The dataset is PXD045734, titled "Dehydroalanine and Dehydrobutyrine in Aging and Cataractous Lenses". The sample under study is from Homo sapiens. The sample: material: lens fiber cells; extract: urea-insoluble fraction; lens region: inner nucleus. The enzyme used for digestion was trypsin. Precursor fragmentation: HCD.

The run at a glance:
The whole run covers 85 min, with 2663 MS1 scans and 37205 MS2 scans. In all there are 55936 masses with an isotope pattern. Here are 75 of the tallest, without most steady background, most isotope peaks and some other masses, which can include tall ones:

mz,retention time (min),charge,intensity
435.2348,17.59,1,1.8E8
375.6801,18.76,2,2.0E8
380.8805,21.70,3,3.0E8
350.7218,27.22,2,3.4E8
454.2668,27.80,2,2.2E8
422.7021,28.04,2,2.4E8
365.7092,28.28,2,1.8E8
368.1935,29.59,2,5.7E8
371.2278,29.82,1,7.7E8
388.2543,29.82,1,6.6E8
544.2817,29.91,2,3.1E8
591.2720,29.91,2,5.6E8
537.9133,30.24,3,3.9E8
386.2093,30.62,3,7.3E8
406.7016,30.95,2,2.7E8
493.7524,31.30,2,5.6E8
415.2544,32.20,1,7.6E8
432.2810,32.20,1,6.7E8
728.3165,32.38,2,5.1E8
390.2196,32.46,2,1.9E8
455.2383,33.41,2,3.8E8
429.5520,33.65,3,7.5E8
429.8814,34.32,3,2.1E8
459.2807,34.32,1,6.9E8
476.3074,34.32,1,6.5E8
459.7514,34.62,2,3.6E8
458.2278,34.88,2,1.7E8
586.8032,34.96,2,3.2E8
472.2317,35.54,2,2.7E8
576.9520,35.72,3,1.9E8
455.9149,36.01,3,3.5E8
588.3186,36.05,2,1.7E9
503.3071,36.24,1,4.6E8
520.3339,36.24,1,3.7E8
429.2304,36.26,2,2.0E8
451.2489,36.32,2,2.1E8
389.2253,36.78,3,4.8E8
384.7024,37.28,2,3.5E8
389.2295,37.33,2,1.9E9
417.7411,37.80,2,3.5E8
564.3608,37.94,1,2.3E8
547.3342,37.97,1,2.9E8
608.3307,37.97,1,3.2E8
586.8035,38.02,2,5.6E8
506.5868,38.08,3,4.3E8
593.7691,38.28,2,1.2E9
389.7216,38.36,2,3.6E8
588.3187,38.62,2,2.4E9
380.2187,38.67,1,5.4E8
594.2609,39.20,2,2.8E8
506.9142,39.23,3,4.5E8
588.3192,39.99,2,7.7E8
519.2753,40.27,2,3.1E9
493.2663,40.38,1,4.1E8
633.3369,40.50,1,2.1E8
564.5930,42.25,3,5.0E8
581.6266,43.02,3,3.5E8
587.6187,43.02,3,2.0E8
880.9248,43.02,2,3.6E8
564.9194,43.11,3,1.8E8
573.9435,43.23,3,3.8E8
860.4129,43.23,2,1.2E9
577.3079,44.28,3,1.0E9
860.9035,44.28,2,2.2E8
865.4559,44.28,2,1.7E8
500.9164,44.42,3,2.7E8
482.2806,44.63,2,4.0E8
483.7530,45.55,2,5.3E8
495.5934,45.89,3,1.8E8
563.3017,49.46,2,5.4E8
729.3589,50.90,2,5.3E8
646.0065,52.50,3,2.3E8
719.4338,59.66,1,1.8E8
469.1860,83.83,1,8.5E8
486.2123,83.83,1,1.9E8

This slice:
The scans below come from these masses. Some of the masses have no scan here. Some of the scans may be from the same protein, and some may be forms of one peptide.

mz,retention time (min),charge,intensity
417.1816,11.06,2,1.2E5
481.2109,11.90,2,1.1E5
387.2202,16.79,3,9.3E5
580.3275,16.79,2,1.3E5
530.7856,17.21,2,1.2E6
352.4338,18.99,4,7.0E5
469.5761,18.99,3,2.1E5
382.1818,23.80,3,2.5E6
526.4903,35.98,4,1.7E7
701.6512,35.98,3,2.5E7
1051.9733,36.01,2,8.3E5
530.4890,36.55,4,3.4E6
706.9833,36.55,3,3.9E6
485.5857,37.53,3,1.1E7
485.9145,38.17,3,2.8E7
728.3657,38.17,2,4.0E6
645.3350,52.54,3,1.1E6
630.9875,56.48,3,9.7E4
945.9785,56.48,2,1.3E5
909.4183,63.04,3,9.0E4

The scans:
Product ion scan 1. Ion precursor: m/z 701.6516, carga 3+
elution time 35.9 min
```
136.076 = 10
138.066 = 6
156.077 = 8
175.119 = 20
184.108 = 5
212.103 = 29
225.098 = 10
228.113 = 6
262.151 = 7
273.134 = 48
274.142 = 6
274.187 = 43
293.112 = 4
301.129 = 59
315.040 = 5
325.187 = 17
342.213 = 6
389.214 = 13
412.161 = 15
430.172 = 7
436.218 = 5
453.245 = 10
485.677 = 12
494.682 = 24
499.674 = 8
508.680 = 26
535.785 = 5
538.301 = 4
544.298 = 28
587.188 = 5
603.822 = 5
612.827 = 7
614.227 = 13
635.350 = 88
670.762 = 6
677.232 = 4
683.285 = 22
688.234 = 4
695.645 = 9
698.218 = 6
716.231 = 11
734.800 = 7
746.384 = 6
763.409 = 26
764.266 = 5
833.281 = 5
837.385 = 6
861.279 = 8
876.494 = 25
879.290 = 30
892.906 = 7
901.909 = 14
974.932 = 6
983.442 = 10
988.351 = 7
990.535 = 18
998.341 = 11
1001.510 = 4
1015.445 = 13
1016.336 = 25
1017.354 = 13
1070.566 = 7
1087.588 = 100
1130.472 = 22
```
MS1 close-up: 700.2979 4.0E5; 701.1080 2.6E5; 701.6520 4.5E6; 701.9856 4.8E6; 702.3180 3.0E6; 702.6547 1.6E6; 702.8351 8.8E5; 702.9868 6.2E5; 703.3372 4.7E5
Peak identities: 136.08 = imm Y | 175.12 = y1 | 184.11 = PN-CO internal | 212.10 = PN internal | 262.15 = y2 | 273.13 = a2 | 293.11 = YE internal | 301.13 = b2 | 325.19 = PNL internal | 412.16 = b3-H2O | 430.17 = b3 | 453.25 = PNLQ internal | 499.67 = b8-H2O++ | 508.68 = b8++ | 535.79 = y9-NH3++ | 538.30 = y4 | 544.30 = y9++ | 603.82 = y10-H2O++ | 612.83 = y10++ | 614.23 = b10++ | 635.35 = y5 | 677.23 = b5 | 695.65 = precursor-H2O+++ | 734.80 = b12++ | 746.38 = y6-NH3 | 763.41 = y6 | 764.27 = b6 | 837.39 = y14++ | 861.28 = b7-H2O | 876.49 = y7 | 879.29 = b7 | 892.91 = y15-H2O++ | 901.91 = y15++ | 974.93 = y16-NH3++ | 983.44 = y16++ | 990.54 = y8 | 998.34 = b8-H2O | 1070.57 = y9-NH3 | 1087.59 = y9
Leading candidate: HYEC[+57.0215]SSDHPNLQPYLSR
Probability: 99%
Other possibilities: none
Protein: Gamma-crystallin D (CRYGD, P07320)

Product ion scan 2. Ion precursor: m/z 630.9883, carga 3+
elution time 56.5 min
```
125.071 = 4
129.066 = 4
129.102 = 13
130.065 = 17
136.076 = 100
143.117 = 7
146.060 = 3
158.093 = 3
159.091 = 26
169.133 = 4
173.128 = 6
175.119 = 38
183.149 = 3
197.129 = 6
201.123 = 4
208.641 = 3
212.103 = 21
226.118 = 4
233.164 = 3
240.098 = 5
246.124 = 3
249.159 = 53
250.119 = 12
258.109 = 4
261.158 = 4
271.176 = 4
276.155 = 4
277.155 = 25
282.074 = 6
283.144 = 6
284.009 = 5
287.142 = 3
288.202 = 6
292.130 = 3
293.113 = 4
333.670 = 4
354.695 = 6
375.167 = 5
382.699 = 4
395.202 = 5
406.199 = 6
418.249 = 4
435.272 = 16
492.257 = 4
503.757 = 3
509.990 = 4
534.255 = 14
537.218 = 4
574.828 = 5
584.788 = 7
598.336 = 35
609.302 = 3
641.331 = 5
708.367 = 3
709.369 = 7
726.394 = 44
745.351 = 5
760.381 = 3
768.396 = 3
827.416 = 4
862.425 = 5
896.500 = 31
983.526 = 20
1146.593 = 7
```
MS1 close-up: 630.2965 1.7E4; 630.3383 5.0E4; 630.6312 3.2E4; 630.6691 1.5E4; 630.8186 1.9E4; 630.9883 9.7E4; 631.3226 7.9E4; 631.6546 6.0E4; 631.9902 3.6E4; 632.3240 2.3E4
Peak identities: 136.08 = imm Y | 158.09 = y1-NH3 | 175.12 = y1 | 212.10 = PN internal | 226.12 = QP internal | 233.16 = FL-CO internal | 240.10 = EQ-H2O internal | 249.16 = a2 | 258.11 = EQ internal | 261.16 = FL internal | 271.18 = y2-NH3 | 277.16 = b2 | 288.20 = y2 | 292.13 = QY internal | 293.11 = YE internal | 375.17 = PNY internal | 406.20 = b3 | 418.25 = y3-NH3 | 435.27 = y3 | 534.26 = b4 | 598.34 = y4 | 709.37 = y5-NH3 | 726.39 = y5 | 745.35 = b6 | 896.50 = y7 | 983.53 = y8 | 1146.59 = y9
Leading candidate: LYEQPNYSGLQYFLR
Probability: 99%
Other possibilities: none
Protein: Gamma-crystallin D (CRYGD, P07320)

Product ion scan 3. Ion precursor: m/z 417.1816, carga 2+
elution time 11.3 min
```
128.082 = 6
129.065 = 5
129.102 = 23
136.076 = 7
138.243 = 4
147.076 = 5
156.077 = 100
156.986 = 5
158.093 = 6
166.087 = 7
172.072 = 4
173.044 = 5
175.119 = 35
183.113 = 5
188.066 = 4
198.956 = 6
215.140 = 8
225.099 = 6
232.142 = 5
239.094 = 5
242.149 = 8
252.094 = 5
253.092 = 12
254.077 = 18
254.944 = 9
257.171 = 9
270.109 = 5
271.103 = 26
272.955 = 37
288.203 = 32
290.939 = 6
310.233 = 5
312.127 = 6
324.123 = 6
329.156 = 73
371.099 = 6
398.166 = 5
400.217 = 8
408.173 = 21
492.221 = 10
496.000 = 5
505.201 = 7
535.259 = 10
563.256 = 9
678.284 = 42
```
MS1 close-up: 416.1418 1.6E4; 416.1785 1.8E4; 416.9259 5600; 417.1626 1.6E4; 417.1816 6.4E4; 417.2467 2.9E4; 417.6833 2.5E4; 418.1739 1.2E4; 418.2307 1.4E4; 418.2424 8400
Peak identities: 136.08 = imm Y | 156.08 = y1 | 253.09 = y2-H2O | 271.10 = y2 | 312.13 = b3-NH3 | 329.16 = b3 | 408.17 = precursor-H2O++ | 492.22 = b4 | 505.20 = y4 | 535.26 = a5 | 563.26 = b5 | 678.28 = b6
Leading candidate: RGDYADH
Probability: 90%
Other possibilities: none
Protein: Gamma-crystallin D (CRYGD, P07320)

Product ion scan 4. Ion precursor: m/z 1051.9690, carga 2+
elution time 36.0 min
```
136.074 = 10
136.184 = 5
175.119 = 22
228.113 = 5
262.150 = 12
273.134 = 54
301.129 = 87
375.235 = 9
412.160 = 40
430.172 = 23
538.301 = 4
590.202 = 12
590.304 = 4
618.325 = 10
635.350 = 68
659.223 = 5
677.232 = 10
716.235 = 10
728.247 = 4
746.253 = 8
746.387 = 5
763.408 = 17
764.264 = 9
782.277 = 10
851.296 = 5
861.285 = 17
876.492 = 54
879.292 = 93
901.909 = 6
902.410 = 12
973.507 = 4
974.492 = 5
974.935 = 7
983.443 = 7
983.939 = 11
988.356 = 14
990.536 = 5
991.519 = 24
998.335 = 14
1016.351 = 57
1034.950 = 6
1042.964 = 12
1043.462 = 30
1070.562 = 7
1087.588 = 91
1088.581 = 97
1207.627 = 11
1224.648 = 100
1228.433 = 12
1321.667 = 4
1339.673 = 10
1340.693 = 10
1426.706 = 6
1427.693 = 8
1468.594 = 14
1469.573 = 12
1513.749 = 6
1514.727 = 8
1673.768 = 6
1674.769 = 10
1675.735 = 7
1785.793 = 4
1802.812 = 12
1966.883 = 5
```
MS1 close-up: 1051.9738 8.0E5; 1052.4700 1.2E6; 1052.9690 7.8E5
Same neutral mass as scan 1, at another charge and at about the same time. The peaks in common include scan 1's y4, y5, y6, y7, y8, y9, y15++ and y16++.
Peak identities: 136.07 = imm Y | 175.12 = y1 | 262.15 = y2 | 273.13 = a2 | 301.13 = b2 | 375.24 = y3 | 412.16 = b3-H2O | 430.17 = b3 | 538.30 = y4 | 590.20 = b4 | 618.33 = y5-NH3 | 635.35 = y5 | 659.22 = b5-H2O | 677.23 = b5 | 746.25 = b6-H2O | 746.39 = y6-NH3 | 763.41 = y6 | 764.26 = b6 | 851.30 = a7 | 861.29 = b7-H2O | 876.49 = y7 | 879.29 = b7 | 901.91 = y15++ | 902.41 = y15++ M+1 | 973.51 = y8-NH3 | 974.94 = y16-NH3++ | 983.44 = y16++ | 983.94 = y16++ M+1 | 988.36 = a8 | 990.54 = y8 | 998.34 = b8-H2O | 1016.35 = b8 | 1042.96 = precursor-H2O++ | 1043.46 = precursor-NH3++ | 1070.56 = y9-NH3 | 1087.59 = y9 | 1088.58 = y9 M+1 | 1207.63 = y10-NH3 | 1224.65 = y10 | 1321.67 = y11-H2O | 1339.67 = y11 | 1426.71 = y12 | 1468.59 = b12 | 1513.75 = y13 | 1673.77 = y14 | 1674.77 = y14 M+1 | 1785.79 = y15-NH3 | 1802.81 = y15
Leading candidate: HYEC[+57.0215]SSDHPNLQPYLSR
Probability: 99%
Other possibilities: none
Protein: Gamma-crystallin D (CRYGD, P07320)

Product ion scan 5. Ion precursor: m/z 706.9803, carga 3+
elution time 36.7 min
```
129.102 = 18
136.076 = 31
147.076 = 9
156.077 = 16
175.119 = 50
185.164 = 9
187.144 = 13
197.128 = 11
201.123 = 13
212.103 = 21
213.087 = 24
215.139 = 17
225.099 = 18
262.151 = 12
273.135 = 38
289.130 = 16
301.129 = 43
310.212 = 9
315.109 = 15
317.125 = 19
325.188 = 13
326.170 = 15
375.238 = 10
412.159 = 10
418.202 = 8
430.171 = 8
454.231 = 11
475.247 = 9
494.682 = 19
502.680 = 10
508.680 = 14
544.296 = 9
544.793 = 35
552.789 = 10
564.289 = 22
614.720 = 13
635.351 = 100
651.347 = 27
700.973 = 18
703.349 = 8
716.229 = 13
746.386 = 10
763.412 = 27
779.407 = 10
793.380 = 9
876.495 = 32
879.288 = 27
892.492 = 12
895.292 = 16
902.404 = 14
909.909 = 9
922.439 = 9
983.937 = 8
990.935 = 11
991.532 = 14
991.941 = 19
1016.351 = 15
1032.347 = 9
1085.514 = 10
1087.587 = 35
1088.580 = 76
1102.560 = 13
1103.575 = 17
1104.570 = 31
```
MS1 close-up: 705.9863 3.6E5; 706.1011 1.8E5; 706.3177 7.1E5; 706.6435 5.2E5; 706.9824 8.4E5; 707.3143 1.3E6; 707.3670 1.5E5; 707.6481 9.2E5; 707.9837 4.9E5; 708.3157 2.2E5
Peak identities: 136.08 = imm Y | 175.12 = y1 | 262.15 = y2 | 273.14 = a2 | 301.13 = b2 | 325.19 = PNL internal | 375.24 = y3 | 412.16 = b3-H2O | 430.17 = b3 | 544.30 = y9++ | 635.35 = y5 | 700.97 = precursor-H2O+++ | 746.39 = y6-NH3 | 763.41 = y6 | 876.50 = y7 | 879.29 = b7 | 909.91 = y15++ | 1032.35 = b8 | 1087.59 = y9
Leading candidate: HYEC[+57.0215]SSDH[+15.9949]PNLQPYLSR
Probability: 40%
Other possibilities: HYEC[+57.0215]SSDHP[+15.9949]NLQPYLSR, 30%
Too few site-determining ions to place the modification firmly.
Protein: Gamma-crystallin D (CRYGD, P07320), if the peptide is right

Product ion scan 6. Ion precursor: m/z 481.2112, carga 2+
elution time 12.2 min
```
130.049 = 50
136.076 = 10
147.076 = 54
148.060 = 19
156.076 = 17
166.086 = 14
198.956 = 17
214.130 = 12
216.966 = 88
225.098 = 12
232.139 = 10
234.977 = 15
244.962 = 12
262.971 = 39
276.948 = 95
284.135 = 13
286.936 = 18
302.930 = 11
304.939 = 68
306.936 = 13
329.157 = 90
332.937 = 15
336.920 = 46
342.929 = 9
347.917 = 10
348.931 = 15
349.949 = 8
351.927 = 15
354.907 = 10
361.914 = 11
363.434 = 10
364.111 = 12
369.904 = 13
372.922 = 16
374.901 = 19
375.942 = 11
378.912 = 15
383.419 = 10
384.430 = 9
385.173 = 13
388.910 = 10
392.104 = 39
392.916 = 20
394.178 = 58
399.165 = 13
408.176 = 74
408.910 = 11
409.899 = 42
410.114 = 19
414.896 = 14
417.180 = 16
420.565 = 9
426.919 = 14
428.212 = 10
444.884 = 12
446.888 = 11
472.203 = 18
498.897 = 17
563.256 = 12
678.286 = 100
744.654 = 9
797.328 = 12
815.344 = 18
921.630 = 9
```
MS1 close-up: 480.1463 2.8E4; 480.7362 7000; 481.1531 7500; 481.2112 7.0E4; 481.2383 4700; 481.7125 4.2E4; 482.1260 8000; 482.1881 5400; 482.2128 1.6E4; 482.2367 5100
Compared with scan 3, the neutral mass is about 128.06 Da heavier. The peaks in common include that scan's b3, b5 and b6. Shifted by that mass: that scan's y1 to 284.14 (y2 here), y2 to 399.17 (y3 here).
Peak identities: 130.05 = y1-NH3 | 136.08 = imm Y | 147.08 = y1 | 214.13 = b2 | 284.14 = y2 | 329.16 = b3 | 399.17 = y3 | 408.18 = b7++ | 472.20 = precursor-H2O++ | 563.26 = b5 | 678.29 = b6 | 797.33 = b7-H2O | 815.34 = b7
Leading candidate: RGDYADHQ
Probability: 95%
Other possibilities: none
Protein: Gamma-crystallin D (CRYGD, P07320)

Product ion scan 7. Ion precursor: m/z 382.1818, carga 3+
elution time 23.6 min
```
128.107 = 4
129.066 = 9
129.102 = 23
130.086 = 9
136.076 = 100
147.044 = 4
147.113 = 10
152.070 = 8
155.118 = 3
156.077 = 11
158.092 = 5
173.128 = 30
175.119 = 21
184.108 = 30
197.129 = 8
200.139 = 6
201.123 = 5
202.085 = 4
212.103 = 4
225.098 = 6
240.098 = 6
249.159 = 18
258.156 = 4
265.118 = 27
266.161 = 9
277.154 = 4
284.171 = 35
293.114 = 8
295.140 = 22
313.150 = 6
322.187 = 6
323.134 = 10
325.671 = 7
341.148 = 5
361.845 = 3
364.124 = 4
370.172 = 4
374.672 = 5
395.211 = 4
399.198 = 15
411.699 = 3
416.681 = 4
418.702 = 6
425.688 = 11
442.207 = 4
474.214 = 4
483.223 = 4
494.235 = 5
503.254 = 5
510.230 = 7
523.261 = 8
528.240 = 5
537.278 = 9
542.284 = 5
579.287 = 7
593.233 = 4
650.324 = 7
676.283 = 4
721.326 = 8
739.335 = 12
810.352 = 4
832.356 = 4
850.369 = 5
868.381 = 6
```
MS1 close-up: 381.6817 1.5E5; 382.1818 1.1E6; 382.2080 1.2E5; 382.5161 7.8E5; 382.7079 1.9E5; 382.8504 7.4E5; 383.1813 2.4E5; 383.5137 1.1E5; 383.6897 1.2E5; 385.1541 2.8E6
Peak identities: none
Leading candidate: no peptide assigned

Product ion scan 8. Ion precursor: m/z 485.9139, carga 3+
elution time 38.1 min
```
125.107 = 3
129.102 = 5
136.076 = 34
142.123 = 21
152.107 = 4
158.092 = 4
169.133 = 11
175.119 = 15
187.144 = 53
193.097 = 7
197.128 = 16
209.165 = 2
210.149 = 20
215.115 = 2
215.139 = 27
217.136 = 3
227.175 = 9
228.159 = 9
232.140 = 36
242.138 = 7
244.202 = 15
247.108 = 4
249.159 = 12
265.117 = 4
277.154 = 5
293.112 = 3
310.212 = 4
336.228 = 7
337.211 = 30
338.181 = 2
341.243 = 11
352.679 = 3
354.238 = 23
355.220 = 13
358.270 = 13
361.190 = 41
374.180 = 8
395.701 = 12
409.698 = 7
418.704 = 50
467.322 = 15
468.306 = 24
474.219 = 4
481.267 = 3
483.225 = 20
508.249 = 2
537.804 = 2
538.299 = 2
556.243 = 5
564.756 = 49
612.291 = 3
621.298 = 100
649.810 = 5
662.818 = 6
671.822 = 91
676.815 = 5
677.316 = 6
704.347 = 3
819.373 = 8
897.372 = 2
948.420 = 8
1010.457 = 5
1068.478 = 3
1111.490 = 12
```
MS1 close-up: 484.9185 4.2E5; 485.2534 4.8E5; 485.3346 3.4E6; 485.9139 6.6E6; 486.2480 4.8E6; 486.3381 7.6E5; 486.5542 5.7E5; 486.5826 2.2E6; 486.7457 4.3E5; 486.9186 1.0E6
Peak identities: 136.08 = imm Y | 158.09 = y1-NH3 | 175.12 = y1 | 187.14 = a2 | 197.13 = b2-H2O | 215.12 = y2-NH3 | 215.14 = b2 | 232.14 = y2 | 249.16 = LY-CO internal | 265.12 = YE-CO internal | 277.15 = LY internal | 293.11 = YE internal | 310.21 = b3-H2O | 352.68 = y6-NH3++ | 409.70 = y7-H2O++ | 418.70 = y7++ | 474.22 = y8-H2O++ | 483.23 = y8++ | 508.25 = y4 | 556.24 = y9-NH3++ | 564.76 = y9++ | 612.29 = y10-H2O++ | 621.30 = y10++ | 662.82 = y11-H2O++ | 671.82 = y11++ | 704.35 = y6-NH3 | 819.37 = y7-NH3 | 948.42 = y8-NH3
Leading candidate: ITLYEDRGFQ[+0.9840]GR
Probability: 98%
Other possibilities: none
Protein: Gamma-crystallin D (CRYGD, P07320)

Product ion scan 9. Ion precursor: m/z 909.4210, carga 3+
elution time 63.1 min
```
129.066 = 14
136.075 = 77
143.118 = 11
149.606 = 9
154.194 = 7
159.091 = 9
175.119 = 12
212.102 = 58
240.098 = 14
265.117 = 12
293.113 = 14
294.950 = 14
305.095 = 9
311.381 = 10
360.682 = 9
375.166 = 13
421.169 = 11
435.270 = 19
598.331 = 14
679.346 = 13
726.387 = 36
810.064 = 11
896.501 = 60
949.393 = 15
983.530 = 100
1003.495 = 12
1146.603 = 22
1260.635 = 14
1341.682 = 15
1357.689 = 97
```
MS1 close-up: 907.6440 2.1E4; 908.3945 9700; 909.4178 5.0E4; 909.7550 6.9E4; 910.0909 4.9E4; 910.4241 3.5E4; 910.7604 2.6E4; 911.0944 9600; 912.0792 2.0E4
Relative to scan 2, the neutral mass is about 835.30 Da heavier. Shared peaks include that scan's y1, y3, y4, y5, y7, y8 and y9.
Peak identities: 136.08 = imm Y | 159.09 = imm W | 175.12 = y1 | 212.10 = PN internal | 265.12 = YE-CO internal | 293.11 = YE internal | 375.17 = PNY internal | 421.17 = YEQ internal | 435.27 = y3 | 598.33 = y4 | 679.35 = y11++ | 726.39 = y5 | 896.50 = y7 | 949.39 = b8 | 983.53 = y8 | 1146.60 = y9 | 1260.64 = y10 | 1357.69 = y11
Leading candidate: VDSGC[+57.0215]WMLYEQPNYSGLQYFLR
Probability: 90%
Other possibilities: none
Protein: Gamma-crystallin D (CRYGD, P07320)

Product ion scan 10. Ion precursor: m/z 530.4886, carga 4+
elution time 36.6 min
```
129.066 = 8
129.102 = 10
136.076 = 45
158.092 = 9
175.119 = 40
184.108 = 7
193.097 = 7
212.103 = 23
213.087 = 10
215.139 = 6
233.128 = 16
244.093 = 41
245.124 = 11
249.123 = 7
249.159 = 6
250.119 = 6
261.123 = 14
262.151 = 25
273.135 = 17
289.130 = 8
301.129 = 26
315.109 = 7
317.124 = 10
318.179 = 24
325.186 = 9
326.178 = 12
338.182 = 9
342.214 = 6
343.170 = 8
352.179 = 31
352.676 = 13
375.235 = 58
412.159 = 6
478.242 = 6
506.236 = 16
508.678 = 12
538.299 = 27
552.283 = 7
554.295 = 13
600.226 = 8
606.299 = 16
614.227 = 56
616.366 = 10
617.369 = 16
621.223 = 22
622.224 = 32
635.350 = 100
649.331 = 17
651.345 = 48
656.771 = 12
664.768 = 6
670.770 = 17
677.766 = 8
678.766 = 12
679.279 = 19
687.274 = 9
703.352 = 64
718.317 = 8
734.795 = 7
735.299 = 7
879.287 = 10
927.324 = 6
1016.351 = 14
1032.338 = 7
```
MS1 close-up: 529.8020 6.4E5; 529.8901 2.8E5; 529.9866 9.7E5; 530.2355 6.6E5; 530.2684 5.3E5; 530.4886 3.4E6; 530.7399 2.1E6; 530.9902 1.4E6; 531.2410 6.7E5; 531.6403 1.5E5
Compared with scan 1, the neutral mass is about 15.99 Da heavier. The peaks in common include that scan's b2, b7, b8++, b10++, b12++, y1, y2 and y4. Shifted by that mass: scan 1's y5 to 651.35.
Peak identities: 136.08 = imm Y | 158.09 = y1-NH3 | 175.12 = y1 | 245.12 = y2-NH3 | 262.15 = y2 | 273.14 = a2 | 301.13 = b2 | 325.19 = PNL internal | 326.18 = y5++ | 375.24 = y3 | 412.16 = b3-H2O | 508.68 = b8++ | 538.30 = y4 | 614.23 = b10++ | 651.35 = y5 | 670.77 = b11++ | 734.80 = b12++ | 735.30 = b12++ M+1 | 879.29 = b7 | 1016.35 = b8
Leading candidate: HYEC[+57.0215]SSDHPNLQP[+15.9949]YLSR
Probability: 65%
Other possibilities: HYEC[+57.0215]SSDHP[+15.9949]NLQPYLSR, 10%
Too few site-determining ions to place the modification firmly.
Protein: Gamma-crystallin D (CRYGD, P07320), if the peptide is right

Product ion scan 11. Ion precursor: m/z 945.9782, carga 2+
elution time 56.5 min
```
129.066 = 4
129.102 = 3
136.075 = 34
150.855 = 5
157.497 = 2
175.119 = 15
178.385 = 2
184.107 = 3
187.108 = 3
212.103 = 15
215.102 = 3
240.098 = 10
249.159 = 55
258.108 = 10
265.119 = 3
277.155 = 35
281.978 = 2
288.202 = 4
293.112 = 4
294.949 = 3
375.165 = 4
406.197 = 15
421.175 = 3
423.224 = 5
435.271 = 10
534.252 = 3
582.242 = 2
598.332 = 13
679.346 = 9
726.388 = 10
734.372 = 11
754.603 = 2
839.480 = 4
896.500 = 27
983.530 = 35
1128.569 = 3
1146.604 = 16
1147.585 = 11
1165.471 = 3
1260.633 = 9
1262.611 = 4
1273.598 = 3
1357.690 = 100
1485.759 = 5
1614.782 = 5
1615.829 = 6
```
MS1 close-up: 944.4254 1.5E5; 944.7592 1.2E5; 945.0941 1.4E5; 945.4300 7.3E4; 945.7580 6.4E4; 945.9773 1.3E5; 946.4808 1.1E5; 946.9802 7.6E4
Same neutral mass as scan 2, at another charge and at about the same time. Recurring here: that scan's y1, y2, y3, y4, y5, y7, y8 and y9.
Peak identities: 136.08 = imm Y | 175.12 = y1 | 184.11 = PN-CO internal | 212.10 = PN internal | 240.10 = EQ-H2O internal | 249.16 = a2 | 258.11 = EQ internal | 265.12 = YE-CO internal | 277.16 = b2 | 288.20 = y2 | 293.11 = YE internal | 375.17 = PNY internal | 406.20 = b3 | 421.18 = YEQ internal | 435.27 = y3 | 534.25 = b4 | 598.33 = y4 | 679.35 = y11++ | 726.39 = y5 | 734.37 = y12-H2O++ | 839.48 = y6 | 896.50 = y7 | 983.53 = y8 | 1128.57 = y9-H2O | 1146.60 = y9 | 1260.63 = y10 | 1357.69 = y11 | 1485.76 = y12 | 1614.78 = y13
Leading candidate: LYEQPNYSGLQYFLR
Probability: 99%
Other possibilities: none
Protein: Gamma-crystallin D (CRYGD, P07320)

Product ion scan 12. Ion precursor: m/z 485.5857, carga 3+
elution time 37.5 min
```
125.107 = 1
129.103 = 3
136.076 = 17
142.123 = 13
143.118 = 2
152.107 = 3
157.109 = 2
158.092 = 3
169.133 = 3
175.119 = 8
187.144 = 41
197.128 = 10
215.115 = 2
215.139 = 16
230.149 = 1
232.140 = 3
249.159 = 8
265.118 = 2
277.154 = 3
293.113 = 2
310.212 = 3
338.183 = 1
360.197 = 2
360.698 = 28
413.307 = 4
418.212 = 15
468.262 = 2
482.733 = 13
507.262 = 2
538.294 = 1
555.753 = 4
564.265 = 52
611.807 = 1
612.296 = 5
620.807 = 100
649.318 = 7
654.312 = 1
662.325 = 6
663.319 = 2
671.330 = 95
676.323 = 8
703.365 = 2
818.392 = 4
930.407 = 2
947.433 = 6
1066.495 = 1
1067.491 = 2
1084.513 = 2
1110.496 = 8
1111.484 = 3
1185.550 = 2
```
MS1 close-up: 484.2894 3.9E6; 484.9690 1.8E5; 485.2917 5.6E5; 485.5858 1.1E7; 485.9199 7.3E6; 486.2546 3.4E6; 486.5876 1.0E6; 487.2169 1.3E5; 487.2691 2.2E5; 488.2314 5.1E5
Against scan 8, this peptide measures about 0.98 Da lighter. The peaks in common include that scan's b2, y1 and y2. Moved by the same mass, divided by the ion's charge: scan 8's y4 to 507.26, y7++ to 418.21, y8++ to 482.73, y9++ to 564.27, y10++ to 620.81.
Peak identities: 136.08 = imm Y | 157.11 = y1-H2O | 158.09 = y1-NH3 | 175.12 = y1 | 187.14 = a2 | 197.13 = b2-H2O | 215.12 = y2-NH3 | 215.14 = b2 | 232.14 = y2 | 249.16 = LY-CO internal | 265.12 = YE-CO internal | 277.15 = LY internal | 293.11 = YE internal | 310.21 = b3-H2O | 360.20 = y3 | 360.70 = y6++ | 418.21 = y7++ | 482.73 = y8++ | 507.26 = y4 | 555.75 = y9-NH3++ | 564.27 = y9++ | 611.81 = y10-H2O++ | 620.81 = y10++ | 662.33 = y11-H2O++ | 671.33 = y11++ | 703.37 = y6-NH3 | 818.39 = y7-NH3 | 947.43 = y8-NH3 | 1110.50 = y9-NH3
Leading candidate: ITLYEDRGFQGR
Probability: 99%
Other possibilities: none
Protein: Gamma-crystallin D (CRYGD, P07320)

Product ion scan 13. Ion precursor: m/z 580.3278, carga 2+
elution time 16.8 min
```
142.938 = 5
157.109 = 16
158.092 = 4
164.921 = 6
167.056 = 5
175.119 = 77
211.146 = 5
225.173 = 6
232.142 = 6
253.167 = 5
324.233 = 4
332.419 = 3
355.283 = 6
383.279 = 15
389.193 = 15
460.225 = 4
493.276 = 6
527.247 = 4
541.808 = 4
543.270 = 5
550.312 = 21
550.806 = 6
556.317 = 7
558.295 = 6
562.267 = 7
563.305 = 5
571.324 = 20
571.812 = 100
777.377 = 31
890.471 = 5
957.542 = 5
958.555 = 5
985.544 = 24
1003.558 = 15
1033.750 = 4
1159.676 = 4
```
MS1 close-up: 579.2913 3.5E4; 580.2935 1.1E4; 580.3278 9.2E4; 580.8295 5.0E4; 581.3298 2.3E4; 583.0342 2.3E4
Peak identities: 157.11 = y1-H2O | 158.09 = y1-NH3 | 175.12 = y1 | 211.15 = IP internal | 253.17 = b2-NH3 | 324.23 = LIP internal | 355.28 = a3 | 383.28 = b3 | 389.19 = y7++ | 493.28 = b9++ | 543.27 = y5 | 571.32 = precursor-H2O++ | 571.81 = precursor-NH3++ | 777.38 = y7 | 890.47 = y8 | 985.54 = b9 | 1003.56 = y9
Leading candidate: RLIPHSGSHR
Probability: 99%
Other possibilities: none
Protein: Gamma-crystallin D (CRYGD, P07320)

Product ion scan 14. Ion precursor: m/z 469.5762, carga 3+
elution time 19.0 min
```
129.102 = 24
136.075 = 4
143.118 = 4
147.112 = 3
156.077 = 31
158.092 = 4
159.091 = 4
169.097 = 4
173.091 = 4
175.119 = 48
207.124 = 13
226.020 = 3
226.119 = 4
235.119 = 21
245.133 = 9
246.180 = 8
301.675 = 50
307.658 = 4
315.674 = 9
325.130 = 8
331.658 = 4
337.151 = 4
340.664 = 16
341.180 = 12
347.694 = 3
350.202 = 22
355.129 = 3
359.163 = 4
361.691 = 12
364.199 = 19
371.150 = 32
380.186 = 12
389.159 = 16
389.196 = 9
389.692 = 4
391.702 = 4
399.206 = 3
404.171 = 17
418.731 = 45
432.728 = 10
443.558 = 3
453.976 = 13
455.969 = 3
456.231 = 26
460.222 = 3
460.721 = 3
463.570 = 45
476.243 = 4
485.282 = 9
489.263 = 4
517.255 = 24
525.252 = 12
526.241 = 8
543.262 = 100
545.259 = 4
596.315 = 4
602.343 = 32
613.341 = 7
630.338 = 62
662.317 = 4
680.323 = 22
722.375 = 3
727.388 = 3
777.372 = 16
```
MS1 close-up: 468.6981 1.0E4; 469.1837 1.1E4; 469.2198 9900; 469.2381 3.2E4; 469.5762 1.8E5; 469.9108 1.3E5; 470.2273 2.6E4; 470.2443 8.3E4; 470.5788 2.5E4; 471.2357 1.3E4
Relative to scan 13, this peptide measures about 247.07 Da heavier. Shared peaks include scan 13's y1, y5 and y7. Moved by the same mass: scan 13's b3 to 630.34 (b5 here).
Peak identities: 158.09 = y1-NH3 | 175.12 = y1 | 207.12 = PH-CO internal | 235.12 = PH internal | 315.67 = b5++ | 331.66 = y6-H2O++ | 340.66 = y6++ | 364.20 = b6++ | 380.19 = y7-H2O++ | 399.21 = y3 | 404.17 = b3 | 432.73 = b7++ | 456.23 = y4 | 463.57 = precursor-H2O+++ | 476.24 = b8++ | 489.26 = a4 | 517.26 = b4 | 525.25 = y5-H2O | 526.24 = y5-NH3 | 543.26 = y5 | 602.34 = a5 | 630.34 = b5 | 662.32 = y6-H2O | 680.32 = y6 | 727.39 = b6 | 777.37 = y7
Leading candidate: SC[+57.0215]RLIPHSGSHR
Probability: 99%
Other possibilities: none
Protein: Gamma-crystallin D (CRYGD, P07320)

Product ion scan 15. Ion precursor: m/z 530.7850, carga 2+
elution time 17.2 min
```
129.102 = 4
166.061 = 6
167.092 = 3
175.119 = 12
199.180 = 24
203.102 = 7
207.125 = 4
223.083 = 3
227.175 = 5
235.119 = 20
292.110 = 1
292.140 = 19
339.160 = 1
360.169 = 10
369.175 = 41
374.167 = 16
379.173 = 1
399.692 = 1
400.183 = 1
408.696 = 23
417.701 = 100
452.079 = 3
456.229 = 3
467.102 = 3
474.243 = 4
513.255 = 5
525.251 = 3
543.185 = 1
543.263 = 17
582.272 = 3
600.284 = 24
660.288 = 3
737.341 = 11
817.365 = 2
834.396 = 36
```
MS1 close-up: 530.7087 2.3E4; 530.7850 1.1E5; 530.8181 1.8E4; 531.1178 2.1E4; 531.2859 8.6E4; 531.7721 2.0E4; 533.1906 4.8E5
Peak identities: 175.12 = y1 | 199.18 = a2 | 207.13 = PH-CO internal | 227.18 = b2 | 235.12 = PH internal | 360.17 = y6-H2O++ | 369.18 = y6++ | 379.17 = PHSG internal | 408.70 = y7-H2O++ | 417.70 = y7++ | 456.23 = y3 | 474.24 = y8++ | 513.26 = y4 | 582.27 = y5-H2O | 600.28 = y5 | 660.29 = PHSGSH[+57.0215] internal | 737.34 = y6 | 817.37 = y7-NH3 | 834.40 = y7
Leading candidate: LIPHSGSH[+57.0215]R
Probability: 70%
Other possibilities: LIPH[+57.0215]SGSHR, 5%
Too few site-determining ions to place the modification firmly.
Protein: Gamma-crystallin D (CRYGD, P07320), if the peptide is right

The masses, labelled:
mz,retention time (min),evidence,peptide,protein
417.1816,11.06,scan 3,RGDYADH,CRYGD
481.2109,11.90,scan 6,RGDYADHQ,CRYGD
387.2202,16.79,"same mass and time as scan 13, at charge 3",RLIPHSGSHR,CRYGD
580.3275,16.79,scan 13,RLIPHSGSHR,CRYGD
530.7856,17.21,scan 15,LIPHSGSH[+57.0215]R (uncertain),"CRYGD, if the peptide is right"
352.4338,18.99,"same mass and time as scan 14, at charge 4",SC[+57.0215]RLIPHSGSHR,CRYGD
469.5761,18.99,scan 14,SC[+57.0215]RLIPHSGSHR,CRYGD
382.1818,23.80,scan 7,no label,-
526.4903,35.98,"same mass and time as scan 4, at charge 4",HYEC[+57.0215]SSDHPNLQPYLSR,CRYGD
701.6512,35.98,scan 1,HYEC[+57.0215]SSDHPNLQPYLSR,CRYGD
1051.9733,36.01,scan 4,HYEC[+57.0215]SSDHPNLQPYLSR,CRYGD
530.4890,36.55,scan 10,HYEC[+57.0215]SSDHPNLQP[+15.9949]YLSR (uncertain),"CRYGD, if the peptide is right"
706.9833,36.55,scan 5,HYEC[+57.0215]SSDH[+15.9949]PNLQPYLSR (only a guess),"CRYGD, if the peptide is right"
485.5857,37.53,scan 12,ITLYEDRGFQGR,CRYGD
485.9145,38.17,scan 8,ITLYEDRGFQ[+0.9840]GR,CRYGD
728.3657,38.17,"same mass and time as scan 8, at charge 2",ITLYEDRGFQ[+0.9840]GR,CRYGD
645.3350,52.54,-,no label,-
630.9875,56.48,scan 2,LYEQPNYSGLQYFLR,CRYGD
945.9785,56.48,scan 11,LYEQPNYSGLQYFLR,CRYGD
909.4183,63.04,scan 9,VDSGC[+57.0215]WMLYEQPNYSGLQYFLR,CRYGD

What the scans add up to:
- Scans 1, 2, 3, 4, 6, 8, 9, 11, 12, 13 and 14: 8 peptides of Gamma-crystallin D (CRYGD, P07320). These scans cover residues 4-32, 38-67 and 78-89 of its 174 residues. Scans 5, 10 and 15 may belong here too.